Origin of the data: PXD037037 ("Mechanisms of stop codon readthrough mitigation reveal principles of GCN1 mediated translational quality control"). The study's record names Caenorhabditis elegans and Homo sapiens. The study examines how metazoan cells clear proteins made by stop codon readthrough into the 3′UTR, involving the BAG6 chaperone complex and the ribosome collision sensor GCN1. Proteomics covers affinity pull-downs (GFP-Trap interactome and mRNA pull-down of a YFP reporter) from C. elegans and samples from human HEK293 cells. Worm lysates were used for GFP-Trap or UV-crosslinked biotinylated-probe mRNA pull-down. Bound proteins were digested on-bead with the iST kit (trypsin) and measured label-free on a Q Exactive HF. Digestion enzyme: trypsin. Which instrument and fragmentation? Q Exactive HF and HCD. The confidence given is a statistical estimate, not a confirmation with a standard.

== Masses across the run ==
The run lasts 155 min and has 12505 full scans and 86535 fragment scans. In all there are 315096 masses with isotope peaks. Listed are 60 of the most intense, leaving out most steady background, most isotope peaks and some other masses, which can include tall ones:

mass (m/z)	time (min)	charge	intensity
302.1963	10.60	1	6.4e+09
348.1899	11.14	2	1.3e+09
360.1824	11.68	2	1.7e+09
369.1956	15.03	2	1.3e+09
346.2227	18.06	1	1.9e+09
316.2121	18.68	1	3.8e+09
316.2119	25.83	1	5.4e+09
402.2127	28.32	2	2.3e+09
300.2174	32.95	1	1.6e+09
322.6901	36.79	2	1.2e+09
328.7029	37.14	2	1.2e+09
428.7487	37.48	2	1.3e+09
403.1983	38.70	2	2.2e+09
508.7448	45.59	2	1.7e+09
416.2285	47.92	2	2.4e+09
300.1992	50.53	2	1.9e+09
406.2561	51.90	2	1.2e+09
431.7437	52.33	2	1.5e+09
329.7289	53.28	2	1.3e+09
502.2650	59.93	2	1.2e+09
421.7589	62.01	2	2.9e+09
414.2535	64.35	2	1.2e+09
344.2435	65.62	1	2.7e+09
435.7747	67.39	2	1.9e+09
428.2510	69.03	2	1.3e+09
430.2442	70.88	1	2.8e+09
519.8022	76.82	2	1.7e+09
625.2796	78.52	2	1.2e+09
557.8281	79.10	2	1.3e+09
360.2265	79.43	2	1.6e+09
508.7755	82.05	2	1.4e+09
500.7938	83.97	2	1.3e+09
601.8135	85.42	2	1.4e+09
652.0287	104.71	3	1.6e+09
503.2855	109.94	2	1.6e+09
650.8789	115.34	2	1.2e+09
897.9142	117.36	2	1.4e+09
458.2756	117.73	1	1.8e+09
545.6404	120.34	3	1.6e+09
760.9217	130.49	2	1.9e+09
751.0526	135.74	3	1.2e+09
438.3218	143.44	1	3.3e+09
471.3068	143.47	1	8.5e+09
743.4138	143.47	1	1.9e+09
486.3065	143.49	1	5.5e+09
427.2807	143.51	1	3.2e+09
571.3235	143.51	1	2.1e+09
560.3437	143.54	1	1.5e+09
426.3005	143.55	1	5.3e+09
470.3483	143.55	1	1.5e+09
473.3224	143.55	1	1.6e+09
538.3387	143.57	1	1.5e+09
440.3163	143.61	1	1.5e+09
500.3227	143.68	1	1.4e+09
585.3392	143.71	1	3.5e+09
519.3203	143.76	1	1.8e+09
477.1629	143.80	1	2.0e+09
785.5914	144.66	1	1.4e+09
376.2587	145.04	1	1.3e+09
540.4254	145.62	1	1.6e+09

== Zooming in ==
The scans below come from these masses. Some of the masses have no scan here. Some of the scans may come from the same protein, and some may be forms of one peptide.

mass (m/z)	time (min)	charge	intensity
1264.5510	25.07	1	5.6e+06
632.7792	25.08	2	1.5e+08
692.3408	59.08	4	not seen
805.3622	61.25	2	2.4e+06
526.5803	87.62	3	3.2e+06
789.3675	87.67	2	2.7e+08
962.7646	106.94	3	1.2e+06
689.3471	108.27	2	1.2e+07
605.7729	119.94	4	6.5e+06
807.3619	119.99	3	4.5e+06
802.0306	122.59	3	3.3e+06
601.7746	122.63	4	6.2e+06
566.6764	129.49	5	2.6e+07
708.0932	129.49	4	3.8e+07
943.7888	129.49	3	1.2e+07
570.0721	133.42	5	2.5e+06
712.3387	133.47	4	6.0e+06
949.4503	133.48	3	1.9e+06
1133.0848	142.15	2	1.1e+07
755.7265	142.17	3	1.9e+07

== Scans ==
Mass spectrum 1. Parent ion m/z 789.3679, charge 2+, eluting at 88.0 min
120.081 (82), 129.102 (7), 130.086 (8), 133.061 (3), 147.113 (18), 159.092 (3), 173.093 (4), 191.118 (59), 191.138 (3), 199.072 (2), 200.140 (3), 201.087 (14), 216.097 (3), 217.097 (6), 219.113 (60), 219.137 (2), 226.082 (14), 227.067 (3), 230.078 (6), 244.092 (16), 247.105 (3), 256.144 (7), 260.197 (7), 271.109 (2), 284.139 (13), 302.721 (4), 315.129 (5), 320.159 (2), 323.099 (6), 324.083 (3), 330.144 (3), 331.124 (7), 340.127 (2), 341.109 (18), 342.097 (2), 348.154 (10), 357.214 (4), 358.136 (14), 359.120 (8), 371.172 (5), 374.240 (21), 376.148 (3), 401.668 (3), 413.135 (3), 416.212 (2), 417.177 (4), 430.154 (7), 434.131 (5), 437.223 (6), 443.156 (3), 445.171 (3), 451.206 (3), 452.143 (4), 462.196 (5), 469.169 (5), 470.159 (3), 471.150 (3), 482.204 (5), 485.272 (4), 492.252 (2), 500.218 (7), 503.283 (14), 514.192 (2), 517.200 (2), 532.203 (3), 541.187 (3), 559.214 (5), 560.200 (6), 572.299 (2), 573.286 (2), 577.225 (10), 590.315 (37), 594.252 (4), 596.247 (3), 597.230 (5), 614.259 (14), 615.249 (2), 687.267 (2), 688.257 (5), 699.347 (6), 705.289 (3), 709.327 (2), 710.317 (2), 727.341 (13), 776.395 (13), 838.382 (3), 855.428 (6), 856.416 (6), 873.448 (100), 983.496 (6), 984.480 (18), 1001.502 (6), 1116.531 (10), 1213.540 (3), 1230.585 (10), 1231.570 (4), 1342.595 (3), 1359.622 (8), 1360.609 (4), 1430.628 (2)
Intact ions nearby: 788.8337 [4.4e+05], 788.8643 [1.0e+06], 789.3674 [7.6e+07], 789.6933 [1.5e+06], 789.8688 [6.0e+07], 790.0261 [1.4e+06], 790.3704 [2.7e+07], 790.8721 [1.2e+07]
Peak identities: 147.113 [y1]; 260.197 [y2]; 374.240 [y3]; 503.283 [y4]; 590.315 [y5]; 776.395 [y6]; 873.448 [y7]; 437.223 [y7 2+]; 1001.502 [y8]; 1116.531 [y9]; 1230.585 [y10]; 1359.622 [y11]; 219.113 [b2]; 348.154 [b3]; 462.196 [b4]; 577.225 [b5]; 705.289 [b6]; 129.102 [y1-H2O]; 130.086 [y1-NH3]; 357.214 [y3-NH3]; 485.272 [y4-H2O]; 572.299 [y5-H2O]; 573.286 [y5-NH3]; 855.428 [y7-H2O]; 856.416 [y7-NH3]; 983.496 [y8-H2O]; 984.480 [y8-NH3]; 492.252 [y8-H2O 2+]; 1213.540 [y10-NH3]; 1342.595 [y11-NH3]; 330.144 [b3-H2O]; 445.171 [b4-NH3]; 559.214 [b5-H2O]; 560.200 [b5-NH3]; 687.267 [b6-H2O]; 688.257 [b6-NH3]; 191.118 [a2]; 320.159 [a3]; 173.093 [internal AE-CO]; 201.087 [internal AE]; 216.097 [internal EN-CO]; 226.082 [internal EN-H2O]; 230.078 [internal ND]; 244.092 [internal EN]; 256.144 [internal PW-CO]; 284.139 [internal PW]; 315.129 [internal AEN]; 331.124 [internal SEN]; 341.109 [internal END-H2O]; 358.136 [internal NDQ]; 359.120 [internal END]; 371.172 [internal PWS]; 430.154 [internal AEND]; 500.218 [internal PWSE]; 614.259 [internal PWSEN]; 727.341 [internal PWSENI]; 120.081 [imm(F)]; 159.092 [imm(W)]
Call: FAENDQPWSENIK
Est. probability: 99%

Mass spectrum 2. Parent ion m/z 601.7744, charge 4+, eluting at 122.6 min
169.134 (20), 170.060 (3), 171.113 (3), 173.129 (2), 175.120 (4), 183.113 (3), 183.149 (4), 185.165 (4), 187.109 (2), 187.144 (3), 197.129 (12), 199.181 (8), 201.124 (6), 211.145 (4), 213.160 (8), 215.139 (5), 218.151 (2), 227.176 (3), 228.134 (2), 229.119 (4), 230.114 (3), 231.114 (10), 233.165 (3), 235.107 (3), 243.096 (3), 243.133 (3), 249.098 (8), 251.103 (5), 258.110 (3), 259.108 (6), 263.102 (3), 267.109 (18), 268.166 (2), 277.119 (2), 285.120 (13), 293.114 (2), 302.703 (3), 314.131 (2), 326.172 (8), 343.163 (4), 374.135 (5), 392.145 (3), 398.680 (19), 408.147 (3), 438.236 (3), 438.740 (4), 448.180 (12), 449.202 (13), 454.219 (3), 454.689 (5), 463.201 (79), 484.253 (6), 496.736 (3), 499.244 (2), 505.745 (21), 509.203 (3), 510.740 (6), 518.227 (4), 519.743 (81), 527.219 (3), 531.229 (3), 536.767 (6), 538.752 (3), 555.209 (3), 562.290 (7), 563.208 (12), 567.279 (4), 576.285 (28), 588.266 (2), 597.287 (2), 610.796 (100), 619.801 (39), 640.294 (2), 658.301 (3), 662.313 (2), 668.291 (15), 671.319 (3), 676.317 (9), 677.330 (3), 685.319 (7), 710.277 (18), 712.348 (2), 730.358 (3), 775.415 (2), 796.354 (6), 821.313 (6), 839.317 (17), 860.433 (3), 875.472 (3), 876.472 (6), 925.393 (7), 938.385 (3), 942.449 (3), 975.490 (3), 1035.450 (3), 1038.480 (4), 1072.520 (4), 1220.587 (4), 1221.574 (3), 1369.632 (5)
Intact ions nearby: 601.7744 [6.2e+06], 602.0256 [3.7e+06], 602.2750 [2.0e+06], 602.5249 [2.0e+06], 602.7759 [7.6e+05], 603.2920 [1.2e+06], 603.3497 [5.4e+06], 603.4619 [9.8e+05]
Peak identities: 285.120 [y2]; 448.180 [y3]; 563.208 [y4]; 710.277 [y5]; 839.317 [y6]; 938.385 [y7]; 1035.450 [y8]; 518.227 [y8 2+]; 531.229 [b4]; 668.291 [b5]; 796.354 [b6]; 398.680 [b6 2+]; 925.393 [b7]; 463.201 [b7 2+]; 1038.480 [b8]; 519.743 [b8 2+]; 576.285 [b9 2+]; 619.801 [b10 2+]; 1369.632 [b11]; 685.319 [b11 2+]; 267.109 [y2-H2O]; 821.313 [y6-H2O]; 454.689 [b7-NH3 2+]; 510.740 [b8-H2O 2+]; 567.279 [b9-H2O 2+]; 1220.587 [b10-H2O]; 1221.574 [b10-NH3]; 610.796 [b10-H2O 2+]; 676.317 [b11-H2O 2+]; 640.294 [a5]; 169.134 [internal PV-CO]; 173.129 [internal LS-CO]; 183.113 [internal LS-H2O]; 197.129 [internal PV]; 199.181 [internal LL-CO]; 201.124 [internal LS]; 215.139 [internal EL-CO]; 227.176 [internal LL]; 229.119 [internal VE]; 230.114 [internal QE-CO]; 235.107 [internal FD-CO]; 243.133 [internal EL]; 258.110 [internal QE]; 259.108 [internal EF-H2O]; 263.102 [internal FD]; 277.119 [internal EF]; 293.114 [internal YE]; 326.172 [internal PVE]; 374.135 [internal EFD-H2O]; 392.145 [internal EFD]; 555.209 [internal EFDY]; 588.266 [internal PVEFD]
Call: MNREHQELLSMPVEFDYEH
Est. probability: 99%

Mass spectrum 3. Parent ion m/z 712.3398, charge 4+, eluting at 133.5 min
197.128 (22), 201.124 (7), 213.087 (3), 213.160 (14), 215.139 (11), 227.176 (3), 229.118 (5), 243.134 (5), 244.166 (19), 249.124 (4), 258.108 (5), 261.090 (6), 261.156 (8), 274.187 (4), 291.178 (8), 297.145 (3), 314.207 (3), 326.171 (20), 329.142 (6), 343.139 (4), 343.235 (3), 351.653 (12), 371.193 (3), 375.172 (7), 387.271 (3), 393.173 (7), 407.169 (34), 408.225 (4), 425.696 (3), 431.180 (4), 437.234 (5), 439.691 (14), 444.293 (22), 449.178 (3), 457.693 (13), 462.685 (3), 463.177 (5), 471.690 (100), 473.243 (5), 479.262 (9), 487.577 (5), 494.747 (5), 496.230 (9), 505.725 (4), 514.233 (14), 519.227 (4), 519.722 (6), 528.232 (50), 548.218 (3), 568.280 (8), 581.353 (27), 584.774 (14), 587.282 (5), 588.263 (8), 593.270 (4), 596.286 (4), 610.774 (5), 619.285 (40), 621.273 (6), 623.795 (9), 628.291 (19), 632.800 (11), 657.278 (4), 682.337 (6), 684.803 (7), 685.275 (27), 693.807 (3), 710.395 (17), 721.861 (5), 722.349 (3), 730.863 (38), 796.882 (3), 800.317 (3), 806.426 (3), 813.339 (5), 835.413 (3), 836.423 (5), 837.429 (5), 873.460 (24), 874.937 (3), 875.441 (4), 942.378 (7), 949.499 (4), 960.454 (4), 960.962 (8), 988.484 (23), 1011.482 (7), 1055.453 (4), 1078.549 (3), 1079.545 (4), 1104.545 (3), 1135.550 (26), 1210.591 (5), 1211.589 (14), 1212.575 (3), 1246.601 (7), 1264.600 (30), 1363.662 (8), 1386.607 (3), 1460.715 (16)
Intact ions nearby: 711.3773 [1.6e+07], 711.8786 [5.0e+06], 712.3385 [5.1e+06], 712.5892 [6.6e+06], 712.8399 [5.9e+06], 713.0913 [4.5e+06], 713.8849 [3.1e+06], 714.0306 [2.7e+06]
Peak identities: 274.187 [y2]; 387.271 [y3]; 444.293 [y4]; 581.353 [y5]; 291.178 [y5 2+]; 710.395 [y6]; 873.460 [y7]; 437.234 [y7 2+]; 988.484 [y8]; 494.747 [y8 2+]; 1135.550 [y9]; 568.280 [y9 2+]; 1264.600 [y10]; 632.800 [y10 2+]; 1363.662 [y11]; 682.337 [y11 2+]; 1460.715 [y12]; 730.863 [y12 2+]; 487.577 [y12 3+]; 548.218 [b4]; 685.275 [b5]; 343.139 [b5 2+]; 813.339 [b6]; 407.169 [b6 2+]; 942.378 [b7]; 471.690 [b7 2+]; 1055.453 [b8]; 528.232 [b8 2+]; 584.774 [b9 2+]; 628.291 [b10 2+]; 1386.607 [b11]; 693.807 [b11 2+]; 623.795 [y10-H2O 2+]; 721.861 [y12-H2O 2+]; 722.349 [y12-NH3 2+]; 621.273 [b5-CH4SO]; 462.685 [b7-H2O 2+]; 463.177 [b7-NH3 2+]; 519.227 [b8-H2O 2+]; 519.722 [b8-NH3 2+]; 1104.545 [b9-CH4SO]; 619.285 [b10-H2O 2+]; 684.803 [b11-H2O 2+]; 657.278 [a5]; 197.128 [internal PV]; 201.124 [internal LS]; 213.160 [internal LV]; 215.139 [internal EL-CO]; 227.176 [internal LL]; 229.118 [internal VE]; 243.134 [internal EL]; 258.108 [internal QE]; 314.207 [internal LLS]; 326.171 [internal PVE]; 371.193 [internal QEL]; 473.243 [internal PVEF]; 588.263 [internal PVEFD]
Call: M(+15.99)N(+0.98)REHQELLSMPVEFDYEHGLVR
Est. probability: 95%

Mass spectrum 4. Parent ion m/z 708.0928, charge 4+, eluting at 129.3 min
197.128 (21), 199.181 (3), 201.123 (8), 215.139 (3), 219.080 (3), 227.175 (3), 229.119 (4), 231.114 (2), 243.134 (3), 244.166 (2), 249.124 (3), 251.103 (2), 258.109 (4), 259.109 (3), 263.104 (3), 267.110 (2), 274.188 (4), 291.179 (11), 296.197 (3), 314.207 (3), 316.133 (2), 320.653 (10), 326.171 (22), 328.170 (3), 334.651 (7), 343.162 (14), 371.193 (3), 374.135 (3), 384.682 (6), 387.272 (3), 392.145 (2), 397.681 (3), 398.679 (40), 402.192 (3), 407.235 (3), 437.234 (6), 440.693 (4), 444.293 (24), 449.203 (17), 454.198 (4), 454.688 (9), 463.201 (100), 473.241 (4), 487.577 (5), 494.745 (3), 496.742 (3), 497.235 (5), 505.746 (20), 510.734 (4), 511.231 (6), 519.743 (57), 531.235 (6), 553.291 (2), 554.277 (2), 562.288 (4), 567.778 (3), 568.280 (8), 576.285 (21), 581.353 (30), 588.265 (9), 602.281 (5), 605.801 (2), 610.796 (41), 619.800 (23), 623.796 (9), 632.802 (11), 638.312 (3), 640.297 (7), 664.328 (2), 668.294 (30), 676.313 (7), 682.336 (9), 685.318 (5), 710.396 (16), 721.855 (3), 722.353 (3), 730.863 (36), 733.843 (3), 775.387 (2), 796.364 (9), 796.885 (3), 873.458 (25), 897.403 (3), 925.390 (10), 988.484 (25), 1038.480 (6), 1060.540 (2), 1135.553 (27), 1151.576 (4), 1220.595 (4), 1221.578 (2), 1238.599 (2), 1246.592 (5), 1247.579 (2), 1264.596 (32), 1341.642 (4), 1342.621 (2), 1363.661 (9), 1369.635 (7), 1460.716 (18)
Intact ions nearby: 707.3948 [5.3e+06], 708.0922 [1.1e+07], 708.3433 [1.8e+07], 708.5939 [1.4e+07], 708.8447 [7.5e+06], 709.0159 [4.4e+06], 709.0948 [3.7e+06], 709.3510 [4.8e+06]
Against scan 2, the neutral mass is about 425.27 Da heavier. Recurring here: scan 2's b7, b7 2+, b8, b8 2+, b9 2+, b10 2+, b11 and b11 2+. Shifted by that mass: that scan's y2 to 710.396 (y6 here), y3 to 873.458 (y7 here), y4 to 988.484 (y8 here), y5 to 1135.553 (y9 here), y6 to 1264.596 (y10 here).
Peak identities: 274.188 [y2]; 387.272 [y3]; 444.293 [y4]; 581.353 [y5]; 291.179 [y5 2+]; 710.396 [y6]; 873.458 [y7]; 437.234 [y7 2+]; 988.484 [y8]; 494.745 [y8 2+]; 1135.553 [y9]; 568.280 [y9 2+]; 1264.596 [y10]; 632.802 [y10 2+]; 1363.661 [y11]; 682.336 [y11 2+]; 1460.716 [y12]; 730.863 [y12 2+]; 487.577 [y12 3+]; 402.192 [b3]; 531.235 [b4]; 668.294 [b5]; 334.651 [b5 2+]; 398.679 [b6 2+]; 925.390 [b7]; 463.201 [b7 2+]; 1038.480 [b8]; 519.743 [b8 2+]; 576.285 [b9 2+]; 1238.599 [b10]; 619.800 [b10 2+]; 1369.635 [b11]; 685.318 [b11 2+]; 733.843 [b12 2+]; 1246.592 [y10-H2O]; 1247.579 [y10-NH3]; 623.796 [y10-H2O 2+]; 721.855 [y12-H2O 2+]; 722.353 [y12-NH3 2+]; 454.198 [b7-H2O 2+]; 454.688 [b7-NH3 2+]; 510.734 [b8-H2O 2+]; 511.231 [b8-NH3 2+]; 567.778 [b9-NH3 2+]; 1220.595 [b10-H2O]; 1221.578 [b10-NH3]; 610.796 [b10-H2O 2+]; 676.313 [b11-H2O 2+]; 640.297 [a5]; 897.403 [a7]; 1341.642 [a11]; 197.128 [internal PV]; 199.181 [internal LL-CO]; 201.123 [internal LS]; 215.139 [internal EL-CO]; 219.080 [internal SM]; 227.175 [internal LL]; 229.119 [internal VE]; 243.134 [internal EL]; 258.109 [internal QE]; 263.104 [internal FD]; 267.110 [internal EH]; 296.197 [internal LLS-H2O]; 314.207 [internal LLS]; 316.133 [internal SMP]; 326.171 [internal PVE]; 328.170 [internal MPV]; 371.193 [internal QEL]; 374.135 [internal EFD-H2O]; 392.145 [internal EFD]; 473.241 [internal PVEF]; 588.265 [internal PVEFD]
Call: MNREHQELLSMPVEFDYEHGLVR
Est. probability: 99%

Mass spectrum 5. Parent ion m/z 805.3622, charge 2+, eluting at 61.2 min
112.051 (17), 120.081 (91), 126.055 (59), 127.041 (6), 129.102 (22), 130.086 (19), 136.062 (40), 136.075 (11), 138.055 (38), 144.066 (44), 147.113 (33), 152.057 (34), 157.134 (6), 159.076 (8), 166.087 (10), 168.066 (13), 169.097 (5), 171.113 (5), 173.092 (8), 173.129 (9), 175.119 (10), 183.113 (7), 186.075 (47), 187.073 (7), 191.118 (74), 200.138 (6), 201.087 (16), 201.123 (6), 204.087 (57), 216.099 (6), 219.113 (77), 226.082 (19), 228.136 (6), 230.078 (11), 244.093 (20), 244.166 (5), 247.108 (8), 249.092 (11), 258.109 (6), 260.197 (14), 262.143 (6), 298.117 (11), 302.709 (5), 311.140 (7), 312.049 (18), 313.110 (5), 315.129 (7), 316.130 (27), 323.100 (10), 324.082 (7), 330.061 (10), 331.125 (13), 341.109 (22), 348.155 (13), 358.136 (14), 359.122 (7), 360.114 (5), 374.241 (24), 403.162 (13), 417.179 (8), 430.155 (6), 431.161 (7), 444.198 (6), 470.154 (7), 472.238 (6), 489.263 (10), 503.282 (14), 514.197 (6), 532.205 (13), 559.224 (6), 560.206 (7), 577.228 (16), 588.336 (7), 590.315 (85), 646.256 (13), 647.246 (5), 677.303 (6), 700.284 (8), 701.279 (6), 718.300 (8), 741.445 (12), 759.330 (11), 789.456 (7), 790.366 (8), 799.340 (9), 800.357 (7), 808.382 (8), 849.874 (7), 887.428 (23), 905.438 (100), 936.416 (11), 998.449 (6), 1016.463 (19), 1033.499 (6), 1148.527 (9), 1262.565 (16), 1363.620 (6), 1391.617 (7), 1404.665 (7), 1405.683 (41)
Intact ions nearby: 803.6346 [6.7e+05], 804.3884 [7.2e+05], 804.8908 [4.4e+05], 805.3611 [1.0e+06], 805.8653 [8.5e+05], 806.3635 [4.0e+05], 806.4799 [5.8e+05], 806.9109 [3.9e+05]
Against scan 1, the neutral mass is about 31.99 Da heavier. The peaks in common include that scan's b2, b3, b5, y1, y2, y3, y4 and y5. Moved by the same mass: that scan's y6 to 808.382, y7 to 905.438, y8 to 1033.499, y9 to 1148.527, y10 to 1262.565.
Peak identities: 147.113 [y1]; 260.197 [y2]; 374.241 [y3]; 503.282 [y4]; 590.315 [y5]; 808.382 [y6]; 905.438 [y7]; 1033.499 [y8]; 1148.527 [y9]; 1262.565 [y10]; 1391.617 [y11]; 219.113 [b2]; 348.155 [b3]; 577.228 [b5]; 129.102 [y1-H2O]; 130.086 [y1-NH3]; 790.366 [y6-H2O]; 887.428 [y7-H2O]; 1016.463 [y8-NH3]; 191.118 [a2]; 315.129 [internal AEN]; 331.125 [internal SEN]; 341.109 [internal END-H2O]; 358.136 [internal NDQ]; 359.122 [internal END]; 403.162 [internal PW(+31.99)S]; 430.155 [internal AEND]; 532.205 [internal PW(+31.99)SE]; 759.330 [internal PW(+31.99)SENI]; 120.081 [imm(F)]
Call: FAENDQPW(+31.99)SENIK
Est. probability: 90%

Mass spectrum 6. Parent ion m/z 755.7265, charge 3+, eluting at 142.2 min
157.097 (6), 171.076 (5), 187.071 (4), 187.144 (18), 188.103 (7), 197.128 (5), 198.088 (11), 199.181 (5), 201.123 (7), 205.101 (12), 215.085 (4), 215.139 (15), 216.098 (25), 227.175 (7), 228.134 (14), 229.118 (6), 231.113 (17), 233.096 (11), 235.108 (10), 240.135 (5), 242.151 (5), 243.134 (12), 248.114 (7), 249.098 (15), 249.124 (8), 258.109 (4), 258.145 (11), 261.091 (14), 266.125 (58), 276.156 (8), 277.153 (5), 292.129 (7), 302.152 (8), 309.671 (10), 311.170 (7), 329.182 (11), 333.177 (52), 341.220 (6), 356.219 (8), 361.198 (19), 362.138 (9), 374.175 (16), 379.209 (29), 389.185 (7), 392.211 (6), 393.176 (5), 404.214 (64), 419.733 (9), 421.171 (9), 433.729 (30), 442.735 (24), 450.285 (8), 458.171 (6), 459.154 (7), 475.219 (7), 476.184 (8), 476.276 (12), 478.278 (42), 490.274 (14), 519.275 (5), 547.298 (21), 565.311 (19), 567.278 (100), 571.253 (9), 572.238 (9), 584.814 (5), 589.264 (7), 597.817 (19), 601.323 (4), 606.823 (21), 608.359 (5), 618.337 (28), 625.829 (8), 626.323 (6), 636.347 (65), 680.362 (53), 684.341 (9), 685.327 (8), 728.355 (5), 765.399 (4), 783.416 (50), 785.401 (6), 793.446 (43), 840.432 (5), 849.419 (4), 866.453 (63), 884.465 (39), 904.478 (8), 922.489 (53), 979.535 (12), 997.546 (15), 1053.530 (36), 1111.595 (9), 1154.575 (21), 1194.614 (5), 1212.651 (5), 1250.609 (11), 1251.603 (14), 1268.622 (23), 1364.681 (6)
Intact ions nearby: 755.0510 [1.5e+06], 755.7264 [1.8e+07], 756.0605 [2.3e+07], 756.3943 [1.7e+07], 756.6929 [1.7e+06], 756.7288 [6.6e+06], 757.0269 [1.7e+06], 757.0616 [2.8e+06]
Peak identities: 276.156 [y2]; 333.177 [y3]; 404.214 [y4]; 567.278 [y5]; 680.362 [y6]; 793.446 [y7]; 922.489 [y8]; 1053.530 [y9]; 1154.575 [y10]; 1268.622 [y11]; 266.125 [b2]; 379.209 [b3]; 478.278 [b4]; 565.311 [b5]; 636.347 [b6]; 783.416 [b7]; 392.211 [b7 2+]; 884.465 [b8]; 442.735 [b8 2+]; 997.546 [b9]; 1111.595 [b10]; 606.823 [b11 2+]; 258.145 [y2-H2O]; 904.478 [y8-H2O]; 1250.609 [y11-H2O]; 1251.603 [y11-NH3]; 1364.681 [y12-NH3]; 248.114 [b2-H2O]; 249.098 [b2-NH3]; 361.198 [b3-H2O]; 547.298 [b5-H2O]; 618.337 [b6-H2O]; 309.671 [b6-H2O 2+]; 765.399 [b7-H2O]; 866.453 [b8-H2O]; 433.729 [b8-H2O 2+]; 979.535 [b9-H2O]; 490.274 [b9-H2O 2+]; 597.817 [b11-H2O 2+]; 728.355 [b13-NH3 2+]; 450.285 [a4]; 187.071 [internal GE]; 187.144 [internal TL-CO]; 188.103 [internal NT-CO]; 197.128 [internal TL-H2O]; 198.088 [internal NT-H2O]; 199.181 [internal LI-CO]; 205.101 [internal TM-CO]; 215.085 [internal TM-H2O]; 215.139 [internal TL]; 216.098 [internal NT]; 227.175 [internal LI]; 228.134 [internal LN]; 231.113 [internal FT-H2O]; 233.096 [internal TM]; 235.108 [internal YA]; 242.151 [internal QL]; 243.134 [internal EL]; 249.124 [internal FT]; 258.109 [internal AGE]; 261.091 [internal ME]; 277.153 [internal IY]; 292.129 [internal YAG]; 311.170 [internal TLN-H2O]; 329.182 [internal TLN]; 341.220 [internal QLV]; 356.219 [internal ELI]; 362.138 [internal TME]; 374.175 [internal MEL]; 421.171 [internal YAGE]; 475.219 [internal TMEL]; 476.184 [internal NTME]
Call: HQLVSAFTLNTMELIYAGEK
Est. probability: 99%

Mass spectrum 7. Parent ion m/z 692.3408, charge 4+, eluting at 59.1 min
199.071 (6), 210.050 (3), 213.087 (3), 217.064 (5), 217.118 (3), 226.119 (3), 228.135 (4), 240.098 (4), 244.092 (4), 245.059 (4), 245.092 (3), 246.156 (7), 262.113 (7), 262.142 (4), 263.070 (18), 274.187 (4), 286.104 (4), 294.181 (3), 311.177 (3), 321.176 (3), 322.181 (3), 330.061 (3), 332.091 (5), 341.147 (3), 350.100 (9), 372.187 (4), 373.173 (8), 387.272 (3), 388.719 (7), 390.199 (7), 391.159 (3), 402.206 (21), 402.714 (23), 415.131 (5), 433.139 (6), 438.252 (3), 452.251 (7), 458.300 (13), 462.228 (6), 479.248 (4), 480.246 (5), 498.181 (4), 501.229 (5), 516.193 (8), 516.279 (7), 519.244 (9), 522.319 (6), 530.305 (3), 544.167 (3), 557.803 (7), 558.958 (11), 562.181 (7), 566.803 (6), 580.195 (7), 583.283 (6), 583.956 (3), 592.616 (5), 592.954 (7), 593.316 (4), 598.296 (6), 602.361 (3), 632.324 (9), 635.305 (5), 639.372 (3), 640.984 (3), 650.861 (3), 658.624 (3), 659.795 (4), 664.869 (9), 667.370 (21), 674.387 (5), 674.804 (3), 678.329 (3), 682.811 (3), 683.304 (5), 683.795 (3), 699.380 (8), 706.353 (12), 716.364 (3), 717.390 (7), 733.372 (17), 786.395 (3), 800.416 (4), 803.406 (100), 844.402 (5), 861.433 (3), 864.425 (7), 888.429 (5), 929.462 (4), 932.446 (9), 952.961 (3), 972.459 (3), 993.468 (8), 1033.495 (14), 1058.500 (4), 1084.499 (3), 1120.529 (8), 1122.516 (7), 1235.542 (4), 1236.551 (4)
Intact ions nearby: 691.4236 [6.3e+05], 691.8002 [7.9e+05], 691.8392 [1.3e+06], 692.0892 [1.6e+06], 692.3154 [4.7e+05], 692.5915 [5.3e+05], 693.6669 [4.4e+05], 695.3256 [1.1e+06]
Peak identities: 262.142 [y2]; 390.199 [y3]; 519.244 [y4]; 632.324 [y5]; 733.372 [y6]; 861.433 [y7]; 932.446 [y16 2+]; 530.305 [b4]; 667.370 [b5]; 402.714 [b6 2+]; 452.251 [b7 2+]; 516.279 [b8 2+]; 566.803 [b9 2+]; 664.869 [b11 2+]; 716.364 [b12 2+]; 558.958 [b14 3+]; 372.187 [y3-H2O]; 373.173 [y3-NH3]; 501.229 [y4-H2O]; 844.402 [y7-NH3]; 972.459 [y8-NH3]; 659.795 [y11-NH3 2+]; 557.803 [b9-H2O 2+]; 639.372 [a5]
Call: RPYIHHVQTPVCKDCQQTLEQDK
Est. probability: 99%

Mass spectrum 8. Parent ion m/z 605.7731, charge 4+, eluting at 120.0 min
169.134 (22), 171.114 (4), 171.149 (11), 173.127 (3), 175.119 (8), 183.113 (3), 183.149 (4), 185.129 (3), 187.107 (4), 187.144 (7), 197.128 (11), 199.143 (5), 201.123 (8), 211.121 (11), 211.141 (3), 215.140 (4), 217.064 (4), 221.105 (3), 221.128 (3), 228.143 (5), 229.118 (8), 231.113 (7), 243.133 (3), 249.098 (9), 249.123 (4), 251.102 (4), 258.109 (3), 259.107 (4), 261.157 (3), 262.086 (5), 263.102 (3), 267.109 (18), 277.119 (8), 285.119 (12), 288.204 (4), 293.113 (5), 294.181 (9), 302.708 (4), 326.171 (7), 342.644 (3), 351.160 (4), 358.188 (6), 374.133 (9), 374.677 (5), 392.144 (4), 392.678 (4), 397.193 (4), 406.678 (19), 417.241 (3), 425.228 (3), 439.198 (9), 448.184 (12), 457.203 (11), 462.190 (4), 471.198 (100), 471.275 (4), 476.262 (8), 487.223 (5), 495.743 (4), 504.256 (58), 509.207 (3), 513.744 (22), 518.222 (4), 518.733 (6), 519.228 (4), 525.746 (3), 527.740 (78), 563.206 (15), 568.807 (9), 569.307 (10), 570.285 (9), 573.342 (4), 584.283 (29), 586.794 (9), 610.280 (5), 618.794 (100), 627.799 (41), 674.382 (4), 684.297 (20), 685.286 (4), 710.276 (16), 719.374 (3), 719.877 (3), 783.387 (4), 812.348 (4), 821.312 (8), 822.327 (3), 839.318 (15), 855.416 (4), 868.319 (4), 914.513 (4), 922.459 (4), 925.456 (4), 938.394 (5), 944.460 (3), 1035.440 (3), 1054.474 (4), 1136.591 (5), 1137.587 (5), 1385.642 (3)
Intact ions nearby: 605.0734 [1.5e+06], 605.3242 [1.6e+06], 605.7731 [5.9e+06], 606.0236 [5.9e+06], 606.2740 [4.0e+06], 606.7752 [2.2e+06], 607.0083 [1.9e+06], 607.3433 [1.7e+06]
Relative to scan 2, this peptide measures about 15.99 Da heavier. The peaks in common include that scan's y2, y3, y4, y5, y6, y7, y8 and y8 2+. Moved by the same mass, divided by the ion's charge: that scan's b5 to 684.297, b6 to 812.348, b6 2+ to 406.678, b7 2+ to 471.198, b8 to 1054.474.
Peak identities: 285.119 [y2]; 448.184 [y3]; 563.206 [y4]; 710.276 [y5]; 839.318 [y6]; 938.394 [y7]; 1035.440 [y8]; 518.222 [y8 2+]; 262.086 [b2]; 684.297 [b5]; 342.644 [b5 2+]; 812.348 [b6]; 406.678 [b6 2+]; 471.198 [b7 2+]; 1054.474 [b8]; 527.740 [b8 2+]; 584.283 [b9 2+]; 627.799 [b10 2+]; 1385.642 [b11]; 267.109 [y2-H2O]; 821.312 [y6-H2O]; 462.190 [b7-H2O 2+]; 518.733 [b8-H2O 2+]; 519.228 [b8-NH3 2+]; 618.794 [b10-H2O 2+]; 169.134 [internal PV-CO]; 173.127 [internal LS-CO]; 183.113 [internal LS-H2O]; 197.128 [internal PV]; 201.123 [internal LS]; 215.140 [internal EL-CO]; 229.118 [internal VE]; 243.133 [internal EL]; 249.123 [internal EF-CO]; 258.109 [internal QE]; 259.107 [internal EF-H2O]; 263.102 [internal FD]; 277.119 [internal EF]; 293.113 [internal YE]; 326.171 [internal PVE]; 374.133 [internal EFD-H2O]; 392.144 [internal EFD]
Call: M(+15.99)NREHQELLSMPVEFDYEH
Est. probability: 98%

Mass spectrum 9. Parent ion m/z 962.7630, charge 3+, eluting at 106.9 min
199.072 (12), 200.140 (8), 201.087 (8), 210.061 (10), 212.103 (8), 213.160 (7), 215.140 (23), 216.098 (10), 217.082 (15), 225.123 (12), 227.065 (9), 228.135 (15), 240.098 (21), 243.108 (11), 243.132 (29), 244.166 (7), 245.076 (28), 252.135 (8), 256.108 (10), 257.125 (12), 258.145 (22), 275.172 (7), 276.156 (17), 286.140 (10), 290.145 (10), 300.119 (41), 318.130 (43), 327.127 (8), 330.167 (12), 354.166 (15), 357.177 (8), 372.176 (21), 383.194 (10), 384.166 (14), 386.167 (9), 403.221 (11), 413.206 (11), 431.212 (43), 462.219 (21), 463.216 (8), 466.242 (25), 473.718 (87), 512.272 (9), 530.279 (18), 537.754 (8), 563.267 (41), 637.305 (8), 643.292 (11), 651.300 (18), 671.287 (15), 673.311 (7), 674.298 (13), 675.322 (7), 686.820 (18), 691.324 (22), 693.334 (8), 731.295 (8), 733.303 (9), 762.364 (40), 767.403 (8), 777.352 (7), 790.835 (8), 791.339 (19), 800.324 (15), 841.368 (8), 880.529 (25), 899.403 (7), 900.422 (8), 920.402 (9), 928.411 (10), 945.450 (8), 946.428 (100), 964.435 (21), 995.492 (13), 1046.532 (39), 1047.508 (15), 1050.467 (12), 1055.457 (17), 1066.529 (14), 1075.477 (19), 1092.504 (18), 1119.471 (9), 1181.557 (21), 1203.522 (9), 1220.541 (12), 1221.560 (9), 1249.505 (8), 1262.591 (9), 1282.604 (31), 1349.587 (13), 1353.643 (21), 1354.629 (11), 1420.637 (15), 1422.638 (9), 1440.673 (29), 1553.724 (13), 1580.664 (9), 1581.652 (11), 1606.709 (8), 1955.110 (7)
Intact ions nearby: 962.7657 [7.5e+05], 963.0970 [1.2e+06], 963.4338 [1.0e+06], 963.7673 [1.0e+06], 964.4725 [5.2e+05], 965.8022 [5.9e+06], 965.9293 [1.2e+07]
Peak identities: 276.156 [y2]; 462.219 [y4]; 563.267 [y5]; 691.324 [y6]; 762.364 [y7]; 964.435 [y8]; 1092.504 [y9]; 1220.541 [y10]; 1349.587 [y11]; 1420.637 [y12]; 1606.709 [y13]; 318.130 [b3]; 431.212 [b4]; 530.279 [b5]; 693.334 [b6]; 258.145 [y2-H2O]; 673.311 [y6-H2O]; 674.298 [y6-NH3]; 946.428 [y8-H2O]; 473.718 [y8-H2O 2+]; 1075.477 [y9-NH3]; 537.754 [y9-H2O 2+]; 1203.522 [y10-NH3]; 300.119 [b3-H2O]; 413.206 [b4-H2O]; 512.272 [b5-H2O]; 675.322 [b6-H2O]; 403.221 [a4]; 199.072 [internal SE-H2O]; 201.087 [internal AE]; 213.160 [internal LV]; 215.140 [internal EL-CO]; 217.082 [internal SE]; 225.123 [internal EL-H2O]; 243.108 [internal NQ]; 243.132 [internal EL]; 257.125 [internal QQ]; 330.167 [internal SEL]; 386.167 [internal EQQ]
Call: TSELVYNQESEWAEQQW(+15.99)AQTGEEK
Est. probability: 90%

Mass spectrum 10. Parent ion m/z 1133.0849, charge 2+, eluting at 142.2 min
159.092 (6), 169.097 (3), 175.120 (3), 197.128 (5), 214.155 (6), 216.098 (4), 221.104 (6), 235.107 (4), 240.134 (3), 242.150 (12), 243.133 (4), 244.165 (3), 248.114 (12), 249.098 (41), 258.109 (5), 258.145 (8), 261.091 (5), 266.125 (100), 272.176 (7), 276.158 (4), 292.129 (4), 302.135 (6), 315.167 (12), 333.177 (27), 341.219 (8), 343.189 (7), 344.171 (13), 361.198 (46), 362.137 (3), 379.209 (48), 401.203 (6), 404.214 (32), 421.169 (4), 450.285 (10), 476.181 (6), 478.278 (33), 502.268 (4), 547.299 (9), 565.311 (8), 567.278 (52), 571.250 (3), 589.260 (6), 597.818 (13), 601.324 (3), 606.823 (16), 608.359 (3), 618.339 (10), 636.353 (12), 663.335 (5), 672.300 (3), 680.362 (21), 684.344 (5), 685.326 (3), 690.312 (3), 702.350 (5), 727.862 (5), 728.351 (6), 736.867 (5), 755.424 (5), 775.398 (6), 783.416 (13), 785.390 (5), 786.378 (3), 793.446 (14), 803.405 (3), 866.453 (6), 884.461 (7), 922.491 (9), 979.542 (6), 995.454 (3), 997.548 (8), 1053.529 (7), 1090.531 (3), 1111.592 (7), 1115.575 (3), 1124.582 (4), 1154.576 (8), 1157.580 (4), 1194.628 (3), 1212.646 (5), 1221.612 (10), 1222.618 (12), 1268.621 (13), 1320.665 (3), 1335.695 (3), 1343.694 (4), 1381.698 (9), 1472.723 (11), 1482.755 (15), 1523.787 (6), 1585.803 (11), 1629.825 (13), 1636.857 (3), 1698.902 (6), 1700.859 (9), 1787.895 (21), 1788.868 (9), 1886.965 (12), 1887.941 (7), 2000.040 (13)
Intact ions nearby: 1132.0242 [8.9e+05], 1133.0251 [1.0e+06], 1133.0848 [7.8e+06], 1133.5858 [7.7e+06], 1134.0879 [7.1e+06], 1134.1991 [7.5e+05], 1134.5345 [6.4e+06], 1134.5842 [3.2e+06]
The same neutral mass as scan 6, at another charge and at about the same time. Recurring here: scan 6's y4, y5, y6, y7, y8, y9, y10 and y11.
Peak identities: 276.158 [y2]; 333.177 [y3]; 404.214 [y4]; 567.278 [y5]; 680.362 [y6]; 793.446 [y7]; 922.491 [y8]; 1053.529 [y9]; 1154.576 [y10]; 1268.621 [y11]; 1381.698 [y12]; 1482.755 [y13]; 1629.825 [y14]; 1700.859 [y15]; 1787.895 [y16]; 1886.965 [y17]; 2000.040 [y18]; 266.125 [b2]; 379.209 [b3]; 478.278 [b4]; 565.311 [b5]; 636.353 [b6]; 783.416 [b7]; 884.461 [b8]; 997.548 [b9]; 1111.592 [b10]; 1212.646 [b11]; 606.823 [b11 2+]; 1343.694 [b12]; 1472.723 [b13]; 736.867 [b13 2+]; 1585.803 [b14]; 1698.902 [b15]; 258.145 [y2-H2O]; 315.167 [y3-H2O]; 663.335 [y6-NH3]; 248.114 [b2-H2O]; 249.098 [b2-NH3]; 361.198 [b3-H2O]; 547.299 [b5-H2O]; 618.339 [b6-H2O]; 866.453 [b8-H2O]; 979.542 [b9-H2O]; 1194.628 [b11-H2O]; 597.818 [b11-H2O 2+]; 727.862 [b13-H2O 2+]; 728.351 [b13-NH3 2+]; 450.285 [a4]; 755.424 [a7]; 1124.582 [precursor-NH3 2+]; 214.155 [internal QL-CO]; 216.098 [internal NT]; 235.107 [internal YA]; 242.150 [internal QL]; 243.133 [internal EL]; 258.109 [internal AGE]; 261.091 [internal ME]; 292.129 [internal YAG]; 341.219 [internal QLV]; 362.137 [internal TME]; 476.181 [internal NTME]
Call: HQLVSAFTLNTMELIYAGEK
Est. probability: 99%

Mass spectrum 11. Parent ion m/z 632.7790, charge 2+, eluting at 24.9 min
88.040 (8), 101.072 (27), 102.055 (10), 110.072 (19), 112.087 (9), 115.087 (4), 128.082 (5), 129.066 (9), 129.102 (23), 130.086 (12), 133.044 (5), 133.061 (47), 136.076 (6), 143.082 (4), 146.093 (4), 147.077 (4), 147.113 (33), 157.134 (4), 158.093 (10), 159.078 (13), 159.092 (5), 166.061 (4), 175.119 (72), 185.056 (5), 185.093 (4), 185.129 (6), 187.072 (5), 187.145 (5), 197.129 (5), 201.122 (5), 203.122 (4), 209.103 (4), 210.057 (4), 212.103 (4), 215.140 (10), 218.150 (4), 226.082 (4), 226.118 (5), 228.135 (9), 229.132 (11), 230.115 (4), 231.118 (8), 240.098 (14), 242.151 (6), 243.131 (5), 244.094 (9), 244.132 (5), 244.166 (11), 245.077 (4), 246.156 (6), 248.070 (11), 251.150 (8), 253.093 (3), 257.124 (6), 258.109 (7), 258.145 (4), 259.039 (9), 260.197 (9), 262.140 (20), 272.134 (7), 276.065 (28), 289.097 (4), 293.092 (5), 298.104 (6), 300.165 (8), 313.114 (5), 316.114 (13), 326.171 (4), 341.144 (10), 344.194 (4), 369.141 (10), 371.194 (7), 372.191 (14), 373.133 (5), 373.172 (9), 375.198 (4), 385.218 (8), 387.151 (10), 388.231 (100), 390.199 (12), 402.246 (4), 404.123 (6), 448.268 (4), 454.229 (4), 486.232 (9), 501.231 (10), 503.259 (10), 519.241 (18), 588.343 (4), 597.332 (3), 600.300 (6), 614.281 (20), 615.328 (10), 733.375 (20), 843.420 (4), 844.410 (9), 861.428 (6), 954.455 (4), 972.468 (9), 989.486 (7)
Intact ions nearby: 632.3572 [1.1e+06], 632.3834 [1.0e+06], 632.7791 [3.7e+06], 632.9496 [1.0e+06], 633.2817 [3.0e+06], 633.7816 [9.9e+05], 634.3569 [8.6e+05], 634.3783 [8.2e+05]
Against scan 7, the neutral mass is about 1501.79 Da lighter. The peaks in common include scan 7's y2, y3, y4, y6 and y7.
Peak identities: 147.113 [y1]; 262.140 [y2]; 390.199 [y3]; 519.241 [y4]; 733.375 [y6]; 861.428 [y7]; 989.486 [y8]; 276.065 [b2]; 404.123 [b3]; 129.102 [y1-H2O]; 130.086 [y1-NH3]; 244.132 [y2-H2O]; 372.191 [y3-H2O]; 373.172 [y3-NH3]; 501.231 [y4-H2O]; 843.420 [y7-H2O]; 844.410 [y7-NH3]; 972.468 [y8-NH3]; 88.040 [a1]; 248.070 [a2]; 371.194 [internal LEQ]; 373.133 [internal EQD]; 101.072 [imm(Q)]; 102.055 [imm(E)]; 133.044 [imm(C(cam))]
Call: DC(+57.02)QQTLEQDK
Est. probability: 99%

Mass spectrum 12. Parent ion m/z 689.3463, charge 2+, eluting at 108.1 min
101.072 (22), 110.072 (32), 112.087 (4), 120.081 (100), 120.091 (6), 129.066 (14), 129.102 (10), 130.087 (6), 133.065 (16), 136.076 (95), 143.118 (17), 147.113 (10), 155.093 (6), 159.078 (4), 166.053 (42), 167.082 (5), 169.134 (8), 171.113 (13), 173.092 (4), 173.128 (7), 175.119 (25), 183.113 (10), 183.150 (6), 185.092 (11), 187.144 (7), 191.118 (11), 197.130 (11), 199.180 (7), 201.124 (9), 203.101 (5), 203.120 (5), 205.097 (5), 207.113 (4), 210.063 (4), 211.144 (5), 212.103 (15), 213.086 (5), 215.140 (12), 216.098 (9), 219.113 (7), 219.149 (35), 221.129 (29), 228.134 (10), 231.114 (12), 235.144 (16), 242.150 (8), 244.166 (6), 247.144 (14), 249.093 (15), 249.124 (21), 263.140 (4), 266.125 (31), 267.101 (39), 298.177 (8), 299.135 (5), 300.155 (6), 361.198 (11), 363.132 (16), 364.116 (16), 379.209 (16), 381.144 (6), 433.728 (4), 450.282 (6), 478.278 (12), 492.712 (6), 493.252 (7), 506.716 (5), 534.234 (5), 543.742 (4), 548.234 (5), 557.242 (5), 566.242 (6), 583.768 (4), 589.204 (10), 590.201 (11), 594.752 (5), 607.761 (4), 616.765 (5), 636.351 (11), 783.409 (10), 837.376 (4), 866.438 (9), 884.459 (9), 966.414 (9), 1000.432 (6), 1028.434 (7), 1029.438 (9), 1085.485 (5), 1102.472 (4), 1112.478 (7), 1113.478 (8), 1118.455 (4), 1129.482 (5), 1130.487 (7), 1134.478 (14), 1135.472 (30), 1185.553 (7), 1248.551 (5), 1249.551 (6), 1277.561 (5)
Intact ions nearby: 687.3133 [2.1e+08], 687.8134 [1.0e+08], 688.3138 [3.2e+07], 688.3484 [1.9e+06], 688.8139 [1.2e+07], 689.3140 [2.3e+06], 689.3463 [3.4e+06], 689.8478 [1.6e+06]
Against scan 10, this peptide measures about 887.48 Da lighter. Shared peaks include that scan's b2, b3, b4, b6, b7 and b8. Moved by the same mass: scan 10's y9 to 166.053 (y1 here), y10 to 267.101 (y2 here), y11 to 381.144 (y3 here).
Peak identities: 166.053 [y1]; 267.101 [y2]; 381.144 [y3]; 266.125 [b2]; 379.209 [b3]; 478.278 [b4]; 636.351 [b6]; 783.409 [b7]; 884.459 [b8]; 203.101 [y2-CH4SO]; 363.132 [y3-H2O]; 364.116 [y3-NH3]; 361.198 [b3-H2O]; 433.728 [b8-H2O 2+]; 450.282 [a4]; 101.072 [imm(Q)]; 110.072 [imm(H)]; 120.081 [imm(F)]
Call: HQLVSAFTLNTM(+15.99)
Est. probability: 99%

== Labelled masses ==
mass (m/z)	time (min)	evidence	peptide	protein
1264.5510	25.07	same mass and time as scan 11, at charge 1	DC(+57.02)QQTLEQDK	vit-6
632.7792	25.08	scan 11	DC(+57.02)QQTLEQDK	vit-6
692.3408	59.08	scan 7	RPYIHHVQTPVCKDCQQTLEQDK	vit-6
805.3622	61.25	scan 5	FAENDQPW(+31.99)SENIK	vit-6
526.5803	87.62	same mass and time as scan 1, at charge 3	FAENDQPWSENIK	vit-6
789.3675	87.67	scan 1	FAENDQPWSENIK	vit-6
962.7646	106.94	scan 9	TSELVYNQESEWAEQQW(+15.99)AQTGEEK	vit-6
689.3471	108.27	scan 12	HQLVSAFTLNTM(+15.99)	vit-6
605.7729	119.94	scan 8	M(+15.99)NREHQELLSMPVEFDYEH	vit-6
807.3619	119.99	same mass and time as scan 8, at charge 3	M(+15.99)NREHQELLSMPVEFDYEH	vit-6
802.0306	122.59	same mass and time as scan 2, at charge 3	MNREHQELLSMPVEFDYEH	vit-6
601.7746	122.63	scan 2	MNREHQELLSMPVEFDYEH	vit-6
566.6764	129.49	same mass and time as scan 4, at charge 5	MNREHQELLSMPVEFDYEHGLVR	vit-6
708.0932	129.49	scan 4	MNREHQELLSMPVEFDYEHGLVR	vit-6
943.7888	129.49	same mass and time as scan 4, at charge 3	MNREHQELLSMPVEFDYEHGLVR	vit-6
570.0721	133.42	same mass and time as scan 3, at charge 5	M(+15.99)N(+0.98)REHQELLSMPVEFDYEHGLVR	vit-6
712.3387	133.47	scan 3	M(+15.99)N(+0.98)REHQELLSMPVEFDYEHGLVR	vit-6
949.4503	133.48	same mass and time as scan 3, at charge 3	M(+15.99)N(+0.98)REHQELLSMPVEFDYEHGLVR	vit-6
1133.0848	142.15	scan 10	HQLVSAFTLNTMELIYAGEK	vit-6
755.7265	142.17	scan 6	HQLVSAFTLNTMELIYAGEK	vit-6

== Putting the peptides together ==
- Scans 1, 2, 3, 4, 5, 6, 7, 8, 9, 10, 11 and 12: 8 peptides of Vitellogenin-6 (vit-6, P18948). These scans cover residues 111-133, 137-149, 221-243, 280-299 and 311-334 of its 1651 residues.